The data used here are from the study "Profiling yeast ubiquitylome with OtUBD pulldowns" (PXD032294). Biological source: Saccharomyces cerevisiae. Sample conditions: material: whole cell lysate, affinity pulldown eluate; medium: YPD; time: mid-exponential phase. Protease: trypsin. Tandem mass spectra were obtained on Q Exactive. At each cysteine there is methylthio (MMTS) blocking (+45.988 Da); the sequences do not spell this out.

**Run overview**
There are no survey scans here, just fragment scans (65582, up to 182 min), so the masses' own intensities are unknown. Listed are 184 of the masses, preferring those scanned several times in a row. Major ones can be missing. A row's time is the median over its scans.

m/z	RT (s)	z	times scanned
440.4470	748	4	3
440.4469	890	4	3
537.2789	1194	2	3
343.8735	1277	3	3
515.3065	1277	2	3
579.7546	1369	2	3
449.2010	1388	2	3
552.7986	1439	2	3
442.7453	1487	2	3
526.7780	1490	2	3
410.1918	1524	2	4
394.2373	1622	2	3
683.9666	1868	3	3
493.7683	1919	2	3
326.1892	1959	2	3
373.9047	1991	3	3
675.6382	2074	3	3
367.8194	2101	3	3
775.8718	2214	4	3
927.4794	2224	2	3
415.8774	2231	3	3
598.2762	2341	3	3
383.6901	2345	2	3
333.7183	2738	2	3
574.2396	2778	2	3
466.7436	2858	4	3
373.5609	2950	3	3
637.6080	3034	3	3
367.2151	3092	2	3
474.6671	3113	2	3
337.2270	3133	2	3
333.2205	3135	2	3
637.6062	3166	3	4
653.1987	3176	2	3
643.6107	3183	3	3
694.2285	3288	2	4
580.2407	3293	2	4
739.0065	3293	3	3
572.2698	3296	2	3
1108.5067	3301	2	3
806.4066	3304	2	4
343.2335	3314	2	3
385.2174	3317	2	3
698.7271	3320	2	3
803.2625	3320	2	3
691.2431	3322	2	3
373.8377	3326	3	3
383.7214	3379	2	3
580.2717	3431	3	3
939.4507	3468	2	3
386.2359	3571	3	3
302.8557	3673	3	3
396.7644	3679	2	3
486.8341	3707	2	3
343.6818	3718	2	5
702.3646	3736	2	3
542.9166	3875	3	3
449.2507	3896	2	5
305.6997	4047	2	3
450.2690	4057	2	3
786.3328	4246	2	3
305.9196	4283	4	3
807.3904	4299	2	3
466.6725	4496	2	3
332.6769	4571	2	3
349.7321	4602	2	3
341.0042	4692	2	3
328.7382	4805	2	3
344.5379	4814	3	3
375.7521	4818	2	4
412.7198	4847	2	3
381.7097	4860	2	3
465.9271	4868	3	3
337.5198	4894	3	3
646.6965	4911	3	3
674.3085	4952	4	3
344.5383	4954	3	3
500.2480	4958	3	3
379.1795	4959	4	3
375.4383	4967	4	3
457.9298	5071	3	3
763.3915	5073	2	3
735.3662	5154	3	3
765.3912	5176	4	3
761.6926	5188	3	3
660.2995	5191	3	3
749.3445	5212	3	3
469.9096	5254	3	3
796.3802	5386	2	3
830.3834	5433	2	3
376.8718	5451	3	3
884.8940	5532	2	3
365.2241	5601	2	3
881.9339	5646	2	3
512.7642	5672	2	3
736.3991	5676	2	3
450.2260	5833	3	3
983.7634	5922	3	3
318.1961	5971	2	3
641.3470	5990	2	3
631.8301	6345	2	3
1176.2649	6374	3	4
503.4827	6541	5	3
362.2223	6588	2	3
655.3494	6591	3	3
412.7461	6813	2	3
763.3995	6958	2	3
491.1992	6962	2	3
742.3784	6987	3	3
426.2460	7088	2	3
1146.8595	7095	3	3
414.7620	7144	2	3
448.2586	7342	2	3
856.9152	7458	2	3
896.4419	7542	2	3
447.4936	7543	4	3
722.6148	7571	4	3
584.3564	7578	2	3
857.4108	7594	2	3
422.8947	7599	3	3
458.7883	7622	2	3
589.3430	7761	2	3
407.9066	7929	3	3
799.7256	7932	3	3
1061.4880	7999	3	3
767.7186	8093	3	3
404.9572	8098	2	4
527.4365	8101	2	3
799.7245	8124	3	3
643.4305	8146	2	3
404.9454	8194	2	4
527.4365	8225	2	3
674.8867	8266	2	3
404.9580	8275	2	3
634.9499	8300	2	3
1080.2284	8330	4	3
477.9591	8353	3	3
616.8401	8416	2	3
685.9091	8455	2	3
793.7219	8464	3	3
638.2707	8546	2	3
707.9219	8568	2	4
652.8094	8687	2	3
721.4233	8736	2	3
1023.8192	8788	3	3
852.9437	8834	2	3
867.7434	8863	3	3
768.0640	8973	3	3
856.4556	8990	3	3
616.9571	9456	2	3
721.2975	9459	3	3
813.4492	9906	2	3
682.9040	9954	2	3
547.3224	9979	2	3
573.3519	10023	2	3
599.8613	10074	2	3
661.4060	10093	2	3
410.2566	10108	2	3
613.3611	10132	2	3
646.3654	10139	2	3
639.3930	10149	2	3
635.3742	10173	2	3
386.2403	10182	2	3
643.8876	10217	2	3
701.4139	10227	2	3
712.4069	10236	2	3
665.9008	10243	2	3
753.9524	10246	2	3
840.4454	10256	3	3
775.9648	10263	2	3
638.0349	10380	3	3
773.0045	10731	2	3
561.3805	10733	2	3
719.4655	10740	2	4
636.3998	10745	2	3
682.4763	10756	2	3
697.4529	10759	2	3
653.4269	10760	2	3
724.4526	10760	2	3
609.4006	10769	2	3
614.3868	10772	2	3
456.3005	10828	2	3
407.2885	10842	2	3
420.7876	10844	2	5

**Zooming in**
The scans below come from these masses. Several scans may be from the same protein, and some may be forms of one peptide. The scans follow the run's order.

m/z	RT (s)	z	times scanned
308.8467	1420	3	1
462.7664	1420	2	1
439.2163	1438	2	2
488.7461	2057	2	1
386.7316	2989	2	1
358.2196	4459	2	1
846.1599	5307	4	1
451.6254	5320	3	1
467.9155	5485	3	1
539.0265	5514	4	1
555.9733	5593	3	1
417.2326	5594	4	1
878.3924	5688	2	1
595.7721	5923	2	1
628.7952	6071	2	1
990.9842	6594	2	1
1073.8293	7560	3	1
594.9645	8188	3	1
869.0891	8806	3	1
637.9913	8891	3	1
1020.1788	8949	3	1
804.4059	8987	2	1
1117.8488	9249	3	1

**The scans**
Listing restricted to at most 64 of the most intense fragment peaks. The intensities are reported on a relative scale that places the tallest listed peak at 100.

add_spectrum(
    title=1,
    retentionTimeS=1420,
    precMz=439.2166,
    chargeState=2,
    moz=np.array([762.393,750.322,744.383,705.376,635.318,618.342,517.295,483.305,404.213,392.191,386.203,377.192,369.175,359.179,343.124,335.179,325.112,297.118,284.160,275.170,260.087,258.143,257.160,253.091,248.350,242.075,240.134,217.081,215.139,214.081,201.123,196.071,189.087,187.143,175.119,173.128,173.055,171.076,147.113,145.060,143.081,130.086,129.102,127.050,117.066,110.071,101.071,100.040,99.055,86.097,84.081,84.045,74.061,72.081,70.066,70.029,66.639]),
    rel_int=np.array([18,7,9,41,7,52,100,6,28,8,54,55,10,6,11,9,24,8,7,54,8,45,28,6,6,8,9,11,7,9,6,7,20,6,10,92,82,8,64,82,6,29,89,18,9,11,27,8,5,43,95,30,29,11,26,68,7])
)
Possible sequences: unidentified

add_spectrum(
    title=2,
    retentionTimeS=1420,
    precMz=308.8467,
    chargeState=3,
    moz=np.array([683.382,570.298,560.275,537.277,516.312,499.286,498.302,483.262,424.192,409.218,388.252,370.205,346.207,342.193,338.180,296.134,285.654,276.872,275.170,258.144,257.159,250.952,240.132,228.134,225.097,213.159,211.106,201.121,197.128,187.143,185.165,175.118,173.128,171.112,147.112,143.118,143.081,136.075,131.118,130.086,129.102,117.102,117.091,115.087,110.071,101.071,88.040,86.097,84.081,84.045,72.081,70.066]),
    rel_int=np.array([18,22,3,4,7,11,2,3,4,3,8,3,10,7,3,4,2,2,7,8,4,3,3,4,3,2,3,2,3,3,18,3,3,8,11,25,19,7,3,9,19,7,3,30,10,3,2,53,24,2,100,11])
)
Possible sequences:
1) AAVLSHAQK: 0.99
Fragment assignments:
72.081,Imm-V
86.097,Imm-L/I
115.087,a2
143.118,int(AV-CO)
84.081,Imm-K-NH3
570.298,y5
143.081,b2
129.102,y1-H2O
185.165,int(VL-CO)
683.382,y6
147.112,y1
346.207,y3
110.071,Imm-H
130.086,y1-NH3
258.144,y2-NH3
171.112,int(AV)
275.170,y2
342.193,y6++
257.159,y2-H2O
296.134,int(SHA)
424.192,int(SHAQ)
483.262,y4
225.097,int(SH)
173.128,int(LS-CO)
409.218,int(LSHA)
338.180,int(LSH)
101.071,Imm-Q
213.159,int(VL)
84.045,Imm-Q-NH3
285.654,y5++
201.121,int(LS)

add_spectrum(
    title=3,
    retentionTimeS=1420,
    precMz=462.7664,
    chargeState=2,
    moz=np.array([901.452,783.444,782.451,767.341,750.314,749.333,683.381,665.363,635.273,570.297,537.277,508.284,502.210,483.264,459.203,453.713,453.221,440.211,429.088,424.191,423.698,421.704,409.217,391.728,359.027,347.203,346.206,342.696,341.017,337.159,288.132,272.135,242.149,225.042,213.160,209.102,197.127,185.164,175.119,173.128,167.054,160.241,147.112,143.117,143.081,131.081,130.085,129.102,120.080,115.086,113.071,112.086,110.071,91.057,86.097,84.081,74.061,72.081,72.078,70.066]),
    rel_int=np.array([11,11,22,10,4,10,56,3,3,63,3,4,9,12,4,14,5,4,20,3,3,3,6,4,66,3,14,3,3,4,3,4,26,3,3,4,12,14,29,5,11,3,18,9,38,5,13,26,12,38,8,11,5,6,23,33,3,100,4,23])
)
The same neutral mass as scan 2, at another charge and at about the same time. Recurring here: that scan's b2, y1, y3, y4, y5 and y6.
Possible sequences:
1) AAVLSHAQK: 0.99
Fragment assignments:
72.081,Imm-V
570.297,y5
683.381,y6
143.081,b2
115.086,a2
84.081,Imm-K-NH3
129.102,y1-H2O
242.149,b3
86.097,Imm-L/I
782.451,y7
147.112,y1
346.206,y3
185.164,int(VL-CO)
130.085,y1-NH3
483.264,y4
409.217,int(LSHA)
110.071,Imm-H
391.728,y7++
337.159,int(HAQ)
209.102,int(HA)
213.160,int(VL)
424.191,int(SHAQ)

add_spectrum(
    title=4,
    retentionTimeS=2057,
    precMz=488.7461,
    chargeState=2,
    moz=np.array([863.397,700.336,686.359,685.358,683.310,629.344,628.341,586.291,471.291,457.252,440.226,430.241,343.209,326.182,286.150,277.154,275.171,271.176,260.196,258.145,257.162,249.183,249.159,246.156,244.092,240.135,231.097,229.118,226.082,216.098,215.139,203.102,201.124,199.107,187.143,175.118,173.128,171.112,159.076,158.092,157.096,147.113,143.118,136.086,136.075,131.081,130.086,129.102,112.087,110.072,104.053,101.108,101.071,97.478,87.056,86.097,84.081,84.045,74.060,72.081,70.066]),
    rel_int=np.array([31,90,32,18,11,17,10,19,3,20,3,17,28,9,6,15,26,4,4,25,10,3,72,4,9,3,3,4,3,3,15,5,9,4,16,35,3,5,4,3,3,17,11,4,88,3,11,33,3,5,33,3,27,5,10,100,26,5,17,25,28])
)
Possible sequences:
1) LYNENPAR: 0.99
Fragment assignments:
86.097,Imm-L/I
700.336,y6
136.075,Imm-Y
249.159,a2
175.118,y1
863.397,y7
343.209,y3
70.066,Imm-P
457.252,y4
586.291,y5
277.154,b2
683.310,y6-NH3
87.056,Imm-N
326.182,y3-NH3
244.092,int(NE)
84.045,Imm-E-H2O
246.156,y2
226.082,int(NE-H2O)
440.226,y4-NH3
216.098,int(NE-CO)
158.092,y1-NH3
112.087,Imm-R-NH3

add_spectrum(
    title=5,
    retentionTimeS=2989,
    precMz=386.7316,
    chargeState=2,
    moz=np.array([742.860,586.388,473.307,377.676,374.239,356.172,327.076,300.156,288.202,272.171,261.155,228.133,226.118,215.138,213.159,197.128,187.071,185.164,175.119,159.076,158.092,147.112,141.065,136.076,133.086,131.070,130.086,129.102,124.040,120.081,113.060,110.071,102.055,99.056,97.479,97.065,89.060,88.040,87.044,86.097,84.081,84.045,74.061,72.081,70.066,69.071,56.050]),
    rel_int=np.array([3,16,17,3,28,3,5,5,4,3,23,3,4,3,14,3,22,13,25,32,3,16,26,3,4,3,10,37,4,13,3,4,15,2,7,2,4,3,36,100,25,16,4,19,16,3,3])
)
Possible sequences:
1) GELVLNK: 0.99
Fragment assignments:
86.097,Imm-L/I
129.102,y1-H2O
159.076,a2
374.239,y3
84.081,Imm-K-NH3
261.155,y2
187.071,b2
72.081,Imm-V
473.307,y4
586.388,y5
147.112,y1
84.045,Imm-E-H2O
102.055,Imm-E
213.159,int(LV)
185.164,int(LV-CO)
130.086,y1-NH3
300.156,b3
228.133,int(LN)

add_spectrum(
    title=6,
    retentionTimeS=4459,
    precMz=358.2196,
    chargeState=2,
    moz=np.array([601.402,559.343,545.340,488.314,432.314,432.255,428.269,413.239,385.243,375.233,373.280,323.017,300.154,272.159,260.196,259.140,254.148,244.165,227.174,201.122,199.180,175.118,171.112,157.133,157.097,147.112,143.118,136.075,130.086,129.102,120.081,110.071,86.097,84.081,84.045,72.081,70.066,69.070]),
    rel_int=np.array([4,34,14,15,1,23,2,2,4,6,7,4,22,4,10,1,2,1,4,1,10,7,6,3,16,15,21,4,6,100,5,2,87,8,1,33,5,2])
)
Possible sequences:
1) GVADLIK: 0.98
Fragment assignments:
129.102,a2
86.097,Imm-L/I
559.343,y5
72.081,Imm-V
300.154,int(ADL)
143.118,int(VA-CO)
157.097,b2
147.112,y1
260.196,y2
199.180,int(LI-CO)
84.081,Imm-K-NH3
373.280,y3
130.086,y1-NH3
171.112,int(VA)
227.174,int(LI)
413.239,int(ADLI)

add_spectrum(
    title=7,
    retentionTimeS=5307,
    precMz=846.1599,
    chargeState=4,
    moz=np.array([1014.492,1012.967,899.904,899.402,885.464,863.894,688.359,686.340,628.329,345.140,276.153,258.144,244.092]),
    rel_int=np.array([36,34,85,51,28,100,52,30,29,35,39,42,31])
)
Possible sequences:
1) ALTQDVKEETLENIAHEGRGDNTGDQNAVEK: 0.90
Fragment assignments:
863.894,y16++
899.904,y17++ 13C
688.359,y6
899.402,y17++
258.144,y2-H2O
276.153,y2
1014.492,b9
345.140,int(TQD)
1012.967,y19++
244.092,int(QD)
628.329,b6
885.464,b8

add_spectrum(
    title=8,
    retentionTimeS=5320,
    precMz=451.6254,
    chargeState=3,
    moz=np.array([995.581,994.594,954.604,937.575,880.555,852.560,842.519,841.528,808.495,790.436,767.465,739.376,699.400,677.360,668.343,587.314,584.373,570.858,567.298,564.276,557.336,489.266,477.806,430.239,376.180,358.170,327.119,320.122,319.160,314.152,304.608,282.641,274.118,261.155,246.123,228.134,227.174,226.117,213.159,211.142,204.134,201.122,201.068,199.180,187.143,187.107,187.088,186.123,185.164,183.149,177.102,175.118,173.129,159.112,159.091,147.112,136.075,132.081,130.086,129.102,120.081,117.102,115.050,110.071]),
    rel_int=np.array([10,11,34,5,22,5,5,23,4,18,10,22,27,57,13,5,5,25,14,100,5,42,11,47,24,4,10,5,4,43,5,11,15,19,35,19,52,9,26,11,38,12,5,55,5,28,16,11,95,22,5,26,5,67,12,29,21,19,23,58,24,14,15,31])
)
Possible sequences:
1) LVSVITRPIINK: 0.99
Fragment assignments:
185.164,a2
129.102,y1-H2O
954.604,y8
147.112,y1
213.159,b2
570.858,y10++
841.528,y7
130.086,y1-NH3
261.155,y2
477.806,y8++
937.575,y8-NH3
584.373,y5

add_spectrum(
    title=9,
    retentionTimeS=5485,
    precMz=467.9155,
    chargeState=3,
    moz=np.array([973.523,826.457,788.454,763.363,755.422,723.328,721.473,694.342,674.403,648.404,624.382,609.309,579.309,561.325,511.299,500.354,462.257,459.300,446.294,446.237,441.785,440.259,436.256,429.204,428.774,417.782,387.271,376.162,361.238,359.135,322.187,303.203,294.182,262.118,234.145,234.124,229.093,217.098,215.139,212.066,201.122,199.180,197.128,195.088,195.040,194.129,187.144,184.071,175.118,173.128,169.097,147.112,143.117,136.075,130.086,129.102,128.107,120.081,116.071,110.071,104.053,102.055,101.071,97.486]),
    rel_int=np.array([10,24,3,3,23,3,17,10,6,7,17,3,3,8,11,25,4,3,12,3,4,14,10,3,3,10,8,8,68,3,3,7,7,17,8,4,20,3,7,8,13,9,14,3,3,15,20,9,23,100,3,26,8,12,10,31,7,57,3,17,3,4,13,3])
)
Possible sequences:
1) TVNNFAMLAHGVK: 0.99
Fragment assignments:
173.128,a2
120.081,Imm-F
129.102,y1-H2O
147.112,y1
826.457,y8
755.422,y7
229.093,int(NN)
624.382,y6
110.071,Imm-H
262.118,int(NF)
440.259,y4
201.122,b2
511.299,y5
130.086,y1-NH3
973.523,y9
376.162,int(NNF)
303.203,y3
234.124,int(NF-CO)
104.053,Imm-M
195.088,int(HG)
322.187,int(LAH)
429.204,b4

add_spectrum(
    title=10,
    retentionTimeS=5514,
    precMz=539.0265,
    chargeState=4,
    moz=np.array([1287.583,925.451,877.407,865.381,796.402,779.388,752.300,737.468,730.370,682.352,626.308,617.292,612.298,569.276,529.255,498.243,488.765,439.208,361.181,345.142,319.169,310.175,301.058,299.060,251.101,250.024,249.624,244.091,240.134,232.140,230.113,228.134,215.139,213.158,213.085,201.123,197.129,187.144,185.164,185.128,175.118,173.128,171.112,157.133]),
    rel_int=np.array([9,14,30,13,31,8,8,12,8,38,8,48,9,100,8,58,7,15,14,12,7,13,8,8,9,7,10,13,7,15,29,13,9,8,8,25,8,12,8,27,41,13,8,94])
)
Possible sequences:
1) ALTQDVKEETLENIAHEGR: 0.99
Fragment assignments:
569.276,y5
157.133,a2
498.243,y4
175.118,y1
796.402,y7
230.113,int(TQ)
185.128,b2
232.140,y2
925.451,y8
361.181,y3
244.091,int(QD)
228.134,int(NI)
187.144,int(LT-CO)
345.142,int(TQD)
249.624,y4++
215.139,int(LT)
529.255,b5
197.129,int(LT-H2O)

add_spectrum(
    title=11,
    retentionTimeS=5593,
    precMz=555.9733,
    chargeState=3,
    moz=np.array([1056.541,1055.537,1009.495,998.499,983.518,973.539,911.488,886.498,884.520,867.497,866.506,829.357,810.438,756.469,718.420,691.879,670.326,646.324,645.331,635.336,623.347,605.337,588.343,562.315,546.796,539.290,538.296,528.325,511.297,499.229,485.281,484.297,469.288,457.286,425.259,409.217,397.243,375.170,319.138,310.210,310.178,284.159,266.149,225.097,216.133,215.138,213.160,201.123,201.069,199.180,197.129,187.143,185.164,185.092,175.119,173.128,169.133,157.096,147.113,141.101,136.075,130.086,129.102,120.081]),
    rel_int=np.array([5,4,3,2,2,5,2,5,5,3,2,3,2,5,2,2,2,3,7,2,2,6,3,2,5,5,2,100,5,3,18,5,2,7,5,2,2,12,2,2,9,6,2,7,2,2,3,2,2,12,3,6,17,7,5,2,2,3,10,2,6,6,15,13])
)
Possible sequences:
1) SPVLTLGSTTFHHIR: 0.90
Fragment assignments:
120.081,Imm-F
185.092,b2
284.159,b3
175.119,y1
425.259,y3
1056.541,y9 13C
1055.537,y9
157.096,a2
691.879,y12++
266.149,b3-H2O
397.243,b4
911.488,y7
998.499,y8
562.315,y4
635.336,y11++
810.438,y6

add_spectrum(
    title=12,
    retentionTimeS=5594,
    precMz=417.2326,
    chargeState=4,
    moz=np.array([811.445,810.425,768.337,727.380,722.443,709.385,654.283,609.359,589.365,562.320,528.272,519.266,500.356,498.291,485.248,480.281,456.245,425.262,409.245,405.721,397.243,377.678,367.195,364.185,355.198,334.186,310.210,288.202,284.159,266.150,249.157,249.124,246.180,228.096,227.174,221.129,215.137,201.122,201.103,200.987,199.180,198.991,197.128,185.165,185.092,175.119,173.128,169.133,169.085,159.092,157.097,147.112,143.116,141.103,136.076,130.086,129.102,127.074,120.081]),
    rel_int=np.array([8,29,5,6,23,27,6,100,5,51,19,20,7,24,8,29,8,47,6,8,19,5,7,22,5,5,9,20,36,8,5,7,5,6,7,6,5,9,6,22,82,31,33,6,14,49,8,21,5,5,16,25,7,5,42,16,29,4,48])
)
The same neutral mass as scan 11, in a different charge state and at about the same time. Recurring here: that scan's b2, b3, b4, y1, y3, y4 and y6.
Possible sequences:
1) SPVLTLGSTTFHHIR: 0.99
Fragment assignments:
562.320,y4
175.119,y1
120.081,Imm-F
425.262,y3
284.159,b3
197.128,int(PV)
810.425,y6
480.281,b5-H2O
709.385,y5
498.291,b5
169.133,int(PV-CO)
288.202,y2
519.266,y9-H2O++
528.272,y9++
397.243,b4
157.097,a2
185.092,b2
310.210,int(PVL)
405.721,y6++
266.150,b3-H2O
456.245,y7++
249.124,int(TF)
221.129,int(TF-CO)
355.198,y5++
215.137,int(LT)

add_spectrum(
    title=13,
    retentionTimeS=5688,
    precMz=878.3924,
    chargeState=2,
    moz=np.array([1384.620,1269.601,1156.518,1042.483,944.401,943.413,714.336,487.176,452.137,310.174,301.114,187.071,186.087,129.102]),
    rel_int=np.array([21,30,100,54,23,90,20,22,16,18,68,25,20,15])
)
Possible sequences:
1) GENADINVNDFQEYK: 0.99
Fragment assignments:
1156.518,y9
943.413,y7
301.114,b3
1042.483,y8
1269.601,y10
187.071,b2
487.176,b5
1384.620,y11
714.336,y5
186.087,int(NA)
310.174,y2
129.102,y1-H2O

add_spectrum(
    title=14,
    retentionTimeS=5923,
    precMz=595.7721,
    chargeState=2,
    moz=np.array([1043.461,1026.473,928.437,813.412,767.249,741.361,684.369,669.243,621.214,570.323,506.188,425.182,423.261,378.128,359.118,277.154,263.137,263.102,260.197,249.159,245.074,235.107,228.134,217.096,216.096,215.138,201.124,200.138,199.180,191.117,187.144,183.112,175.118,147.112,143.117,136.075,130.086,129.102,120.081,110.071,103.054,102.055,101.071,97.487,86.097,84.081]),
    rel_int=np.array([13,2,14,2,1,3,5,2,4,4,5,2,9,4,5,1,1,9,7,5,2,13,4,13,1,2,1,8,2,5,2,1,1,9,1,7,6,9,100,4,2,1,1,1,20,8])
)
Possible sequences:
1) FDDENFYLK: 0.99
Fragment assignments:
120.081,Imm-F
86.097,Imm-L/I
928.437,y7
1043.461,y8
235.107,a2
423.261,y3
147.112,y1
129.102,y1-H2O
263.102,b2
84.081,Imm-K-NH3
260.197,y2
136.075,Imm-Y
130.086,y1-NH3
506.188,int(DENF)
684.369,y5
359.118,int(DEN)
621.214,b5
570.323,y4
378.128,b3
425.182,int(NFY)
813.412,y6
245.074,int(DE)
277.154,y4-NH3++
102.055,Imm-E

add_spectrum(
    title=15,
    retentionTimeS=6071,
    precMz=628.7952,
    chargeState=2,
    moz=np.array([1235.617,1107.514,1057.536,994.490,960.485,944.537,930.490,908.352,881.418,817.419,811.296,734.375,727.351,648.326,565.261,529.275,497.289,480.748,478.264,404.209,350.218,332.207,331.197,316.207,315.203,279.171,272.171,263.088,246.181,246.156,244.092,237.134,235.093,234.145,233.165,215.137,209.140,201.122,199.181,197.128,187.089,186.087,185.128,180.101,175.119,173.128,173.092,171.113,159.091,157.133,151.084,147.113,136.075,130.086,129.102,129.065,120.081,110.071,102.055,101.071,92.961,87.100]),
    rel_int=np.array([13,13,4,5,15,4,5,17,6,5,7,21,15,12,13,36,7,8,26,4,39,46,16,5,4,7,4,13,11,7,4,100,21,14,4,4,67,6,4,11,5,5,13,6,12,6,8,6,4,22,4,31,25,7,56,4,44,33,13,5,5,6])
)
Possible sequences:
1) ICLM[Oxidation]ANAPFSK: 0.99
Fragment assignments:
129.102,y1-H2O
120.081,Imm-F
147.113,y1
478.264,y4
235.093,a2
734.375,y7
234.145,y2
263.088,b2
130.086,y1-NH3
881.418,y8
817.419,y8-CH4SO
994.490,y9

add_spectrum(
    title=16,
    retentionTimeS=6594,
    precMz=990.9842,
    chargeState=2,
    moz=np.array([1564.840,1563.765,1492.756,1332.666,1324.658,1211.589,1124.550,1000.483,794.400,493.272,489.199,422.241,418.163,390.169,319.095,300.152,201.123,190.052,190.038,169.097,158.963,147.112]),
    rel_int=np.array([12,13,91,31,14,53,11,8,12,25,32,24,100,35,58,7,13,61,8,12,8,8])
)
Possible sequences:
1) [Acetyl]-M[Oxidation]EVAPALSTTQSDVAFQK: 0.99
Fragment assignments:
418.163,b3
1492.756,y14
190.052,b1
319.095,b2
1211.589,y11
390.169,a3
489.199,b4
493.272,y4
422.241,y3
1324.658,y12
201.123,int(LS)
794.400,y7
169.097,int(AP)
1124.550,y10
147.112,y1
300.152,int(EVA)

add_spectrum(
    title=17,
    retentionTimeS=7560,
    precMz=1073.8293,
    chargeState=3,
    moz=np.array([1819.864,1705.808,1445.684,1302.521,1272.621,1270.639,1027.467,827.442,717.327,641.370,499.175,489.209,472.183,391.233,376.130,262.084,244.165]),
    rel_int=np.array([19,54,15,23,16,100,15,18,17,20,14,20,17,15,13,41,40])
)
Possible sequences:
1) NM[Oxidation]GGLLDSPDGNDVLSSSSSPTSSAGELHFPK: 0.90
Fragment assignments:
1270.639,y12
1705.808,y17
262.084,b2
244.165,y2
1302.521,b13
489.209,b5
641.370,y5
827.442,y7
717.327,b7
472.183,b5-NH3
391.233,y3
499.175,int(PDGND)
376.130,b4

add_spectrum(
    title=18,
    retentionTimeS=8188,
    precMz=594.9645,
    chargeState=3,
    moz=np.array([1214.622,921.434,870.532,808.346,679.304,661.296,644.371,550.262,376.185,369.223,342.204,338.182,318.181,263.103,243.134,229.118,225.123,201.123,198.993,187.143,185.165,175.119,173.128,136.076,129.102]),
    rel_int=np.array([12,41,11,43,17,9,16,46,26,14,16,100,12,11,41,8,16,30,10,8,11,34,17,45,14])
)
Possible sequences:
1) FDIIGNSIIEEPDYR at M+2: 0.98
Fragment assignments:
338.182,y2
550.262,y4
136.076,Imm-Y
808.346,y6
921.434,y7
243.134,int(IE)
175.119,y1
201.123,int(SI)
376.185,b3
679.304,y5
173.128,int(SI-CO)
342.204,int(DII)
225.123,int(IE-H2O)
263.103,b2
661.296,y5-H2O
229.118,int(DI)

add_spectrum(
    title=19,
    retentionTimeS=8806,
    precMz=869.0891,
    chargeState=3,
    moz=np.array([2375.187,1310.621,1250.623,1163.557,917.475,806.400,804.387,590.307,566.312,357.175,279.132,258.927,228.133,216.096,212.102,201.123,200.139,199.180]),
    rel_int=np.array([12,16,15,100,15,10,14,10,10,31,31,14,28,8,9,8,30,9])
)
Possible sequences:
1) NLEYGQVLYSQFPNFSQTQVDK: 0.90
Fragment assignments:
1163.557,y10
357.175,b3
200.139,a2
228.133,b2
1310.621,y11
917.475,b8
804.387,b7
590.307,y5
212.102,int(PN)
216.096,int(SQ)

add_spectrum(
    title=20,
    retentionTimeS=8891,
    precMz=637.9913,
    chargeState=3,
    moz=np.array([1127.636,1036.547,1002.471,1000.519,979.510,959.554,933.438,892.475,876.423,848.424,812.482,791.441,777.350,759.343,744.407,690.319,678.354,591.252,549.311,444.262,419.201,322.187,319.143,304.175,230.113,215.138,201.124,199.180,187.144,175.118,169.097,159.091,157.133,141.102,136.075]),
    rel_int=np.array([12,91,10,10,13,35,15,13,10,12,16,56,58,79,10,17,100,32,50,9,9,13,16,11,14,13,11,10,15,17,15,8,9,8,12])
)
Possible sequences:
1) FRN[Deamidated]GDVSVGSTLENIFR: 0.98
Fragment assignments:
678.354,y5
1036.547,y9
759.343,b7-H2O
777.350,b7
791.441,y6
549.311,y4
591.252,b5
175.118,y1
690.319,b6
933.438,b9
187.144,int(TL-CO)
892.475,y7
322.187,y2
215.138,int(TL)
979.510,y8
848.424,a8
304.175,b2
1002.471,b10-H2O
876.423,b8
419.201,b3

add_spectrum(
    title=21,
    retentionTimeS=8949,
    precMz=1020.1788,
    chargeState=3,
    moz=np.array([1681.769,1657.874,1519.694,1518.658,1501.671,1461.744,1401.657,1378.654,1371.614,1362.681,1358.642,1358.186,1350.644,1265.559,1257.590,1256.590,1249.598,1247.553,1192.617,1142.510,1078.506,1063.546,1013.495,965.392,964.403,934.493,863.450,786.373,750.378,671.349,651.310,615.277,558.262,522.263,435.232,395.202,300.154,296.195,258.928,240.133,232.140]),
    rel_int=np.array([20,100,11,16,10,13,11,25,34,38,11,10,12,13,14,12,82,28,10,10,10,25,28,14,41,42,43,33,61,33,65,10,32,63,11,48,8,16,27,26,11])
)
Possible sequences:
1) GSLSDSESYIYAKPVVIGEEALVESPYR: 0.90
Fragment assignments:
1657.874,y15
1249.598,y11
651.310,y5
522.263,y4
750.378,y6
863.450,y7
934.493,y8
1362.681,y12
240.133,b3-H2O
1063.546,y9
296.195,int(PVV)
1461.744,y13
1401.657,b13
435.232,y3
300.154,int(IGE)
Probable second peptide in the scan: EFEREDSAITSIYFDNENLDLYYGR, 3+, precursor 1020.47. Ions: y2 232.140, y3 395.202, y4 558.262, y5 671.349, y6 786.373, y8 1013.495, y10 1256.590, b11 1265.559, y11 1371.614

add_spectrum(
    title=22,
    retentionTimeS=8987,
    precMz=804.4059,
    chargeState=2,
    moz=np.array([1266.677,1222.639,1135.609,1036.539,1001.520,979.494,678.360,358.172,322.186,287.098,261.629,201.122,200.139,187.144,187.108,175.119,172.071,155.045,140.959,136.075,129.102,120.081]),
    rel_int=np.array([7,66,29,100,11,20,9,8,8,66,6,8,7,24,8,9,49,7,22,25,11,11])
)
Against scan 20, the neutral mass is about 304.15 Da lighter. Shared peaks include that scan's y1, y2, y5 and y9. Shifted by that mass: that scan's b5 to 287.098 (b3 here).
Possible sequences:
1) NGDVSVGSTLENIFR: 0.99
Fragment assignments:
1036.539,y9
287.098,b3
1222.639,y11
172.071,b2
1135.609,y10
120.081,Imm-F
678.360,y5
175.119,y1
322.186,y2
187.108,int(VS)
155.045,b2-NH3

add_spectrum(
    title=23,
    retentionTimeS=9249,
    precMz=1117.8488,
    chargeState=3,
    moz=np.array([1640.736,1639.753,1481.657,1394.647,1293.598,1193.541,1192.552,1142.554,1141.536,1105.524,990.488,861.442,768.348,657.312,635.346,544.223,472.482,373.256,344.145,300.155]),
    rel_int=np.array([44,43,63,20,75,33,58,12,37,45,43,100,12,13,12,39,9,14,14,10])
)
Possible sequences:
1) DAIDEIEQNLGGQDTISASTTSDEPEFDVVR: 0.90
Fragment assignments:
861.442,y7
1293.598,y11
1481.657,y13
1192.552,y10
1105.524,y9
1639.753,y15
990.488,y8
544.223,b5
1141.536,b10
1394.647,y12
373.256,y3
657.312,b6
768.348,b7-H2O
635.346,y5
300.155,b3

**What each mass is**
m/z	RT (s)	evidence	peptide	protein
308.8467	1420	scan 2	AAVLSHAQK	UTP25
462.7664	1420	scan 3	AAVLSHAQK	UTP25
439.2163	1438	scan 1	unassigned	-
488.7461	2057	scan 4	LYNENPAR	ABP140
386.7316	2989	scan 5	GELVLNK	APM4
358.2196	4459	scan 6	GVADLIK	ABP140
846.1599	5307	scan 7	ALTQDVKEETLENIAHEGRGDNTGDQNAVEK	ABP140
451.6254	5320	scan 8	LVSVITRPIINK	BST1
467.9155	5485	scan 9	TVNNFAMLAHGVK	CPR4
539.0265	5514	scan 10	ALTQDVKEETLENIAHEGR	ABP140
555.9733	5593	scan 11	SPVLTLGSTTFHHIR	APM4
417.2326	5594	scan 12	SPVLTLGSTTFHHIR	APM4
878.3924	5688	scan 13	GENADINVNDFQEYK	ABP140
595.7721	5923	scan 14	FDDENFYLK	CPR4
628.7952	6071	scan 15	ICLM[Oxidation]ANAPFSK	DPH2
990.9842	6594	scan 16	[Acetyl]-M[Oxidation]EVAPALSTTQSDVAFQK	DPH2
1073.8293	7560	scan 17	NM[Oxidation]GGLLDSPDGNDVLSSSSSPTSSAGELHFPK	APM4
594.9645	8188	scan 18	FDIIGNSIIEEPDYR at M+2	UTP25
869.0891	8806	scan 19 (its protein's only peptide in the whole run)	NLEYGQVLYSQFPNFSQTQVDK	MHR1 (rests on one peptide)
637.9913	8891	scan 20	FRN[Deamidated]GDVSVGSTLENIFR	CPR4
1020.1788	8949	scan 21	GSLSDSESYIYAKPVVIGEEALVESPYR	UTP25
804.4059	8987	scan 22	NGDVSVGSTLENIFR	CPR4
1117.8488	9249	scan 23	DAIDEIEQNLGGQDTISASTTSDEPEFDVVR	DPH2

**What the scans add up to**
- Scans 2, 3, 18 and 21: 3 peptides of U3 small nucleolar RNA-associated protein 25 (UTP25, P40498). These scans cover residues 193-220, 543-557 and 707-715 of its 721 residues.
- Scans 4, 6, 7, 10 and 13: 5 peptides of tRNA(Thr) (cytosine(32)-N(3))-methyltransferase (ABP140, Q08641). These scans cover residues 2-8, 103-117, 290-320 and 390-397 of its 628 residues.
- Scans 5, 11, 12 and 17: 3 peptides of AP-2 complex subunit mu (APM4, Q99186). These scans cover residues 12-18, 44-58 and 142-173 of its 491 residues.
- Scans 9, 14, 20 and 22: 4 peptides of Peptidyl-prolyl cis-trans isomerase CPR4 (CPR4, P25334). These scans cover residues 80-92, 141-149 and 247-263 of its 318 residues.
- Scans 15, 16 and 23: 3 peptides of 2-(3-amino-3-carboxypropyl)histidine synthase subunit 2 (DPH2, P32461). These scans cover residues 1-18, 166-176 and 405-435 of its 534 residues.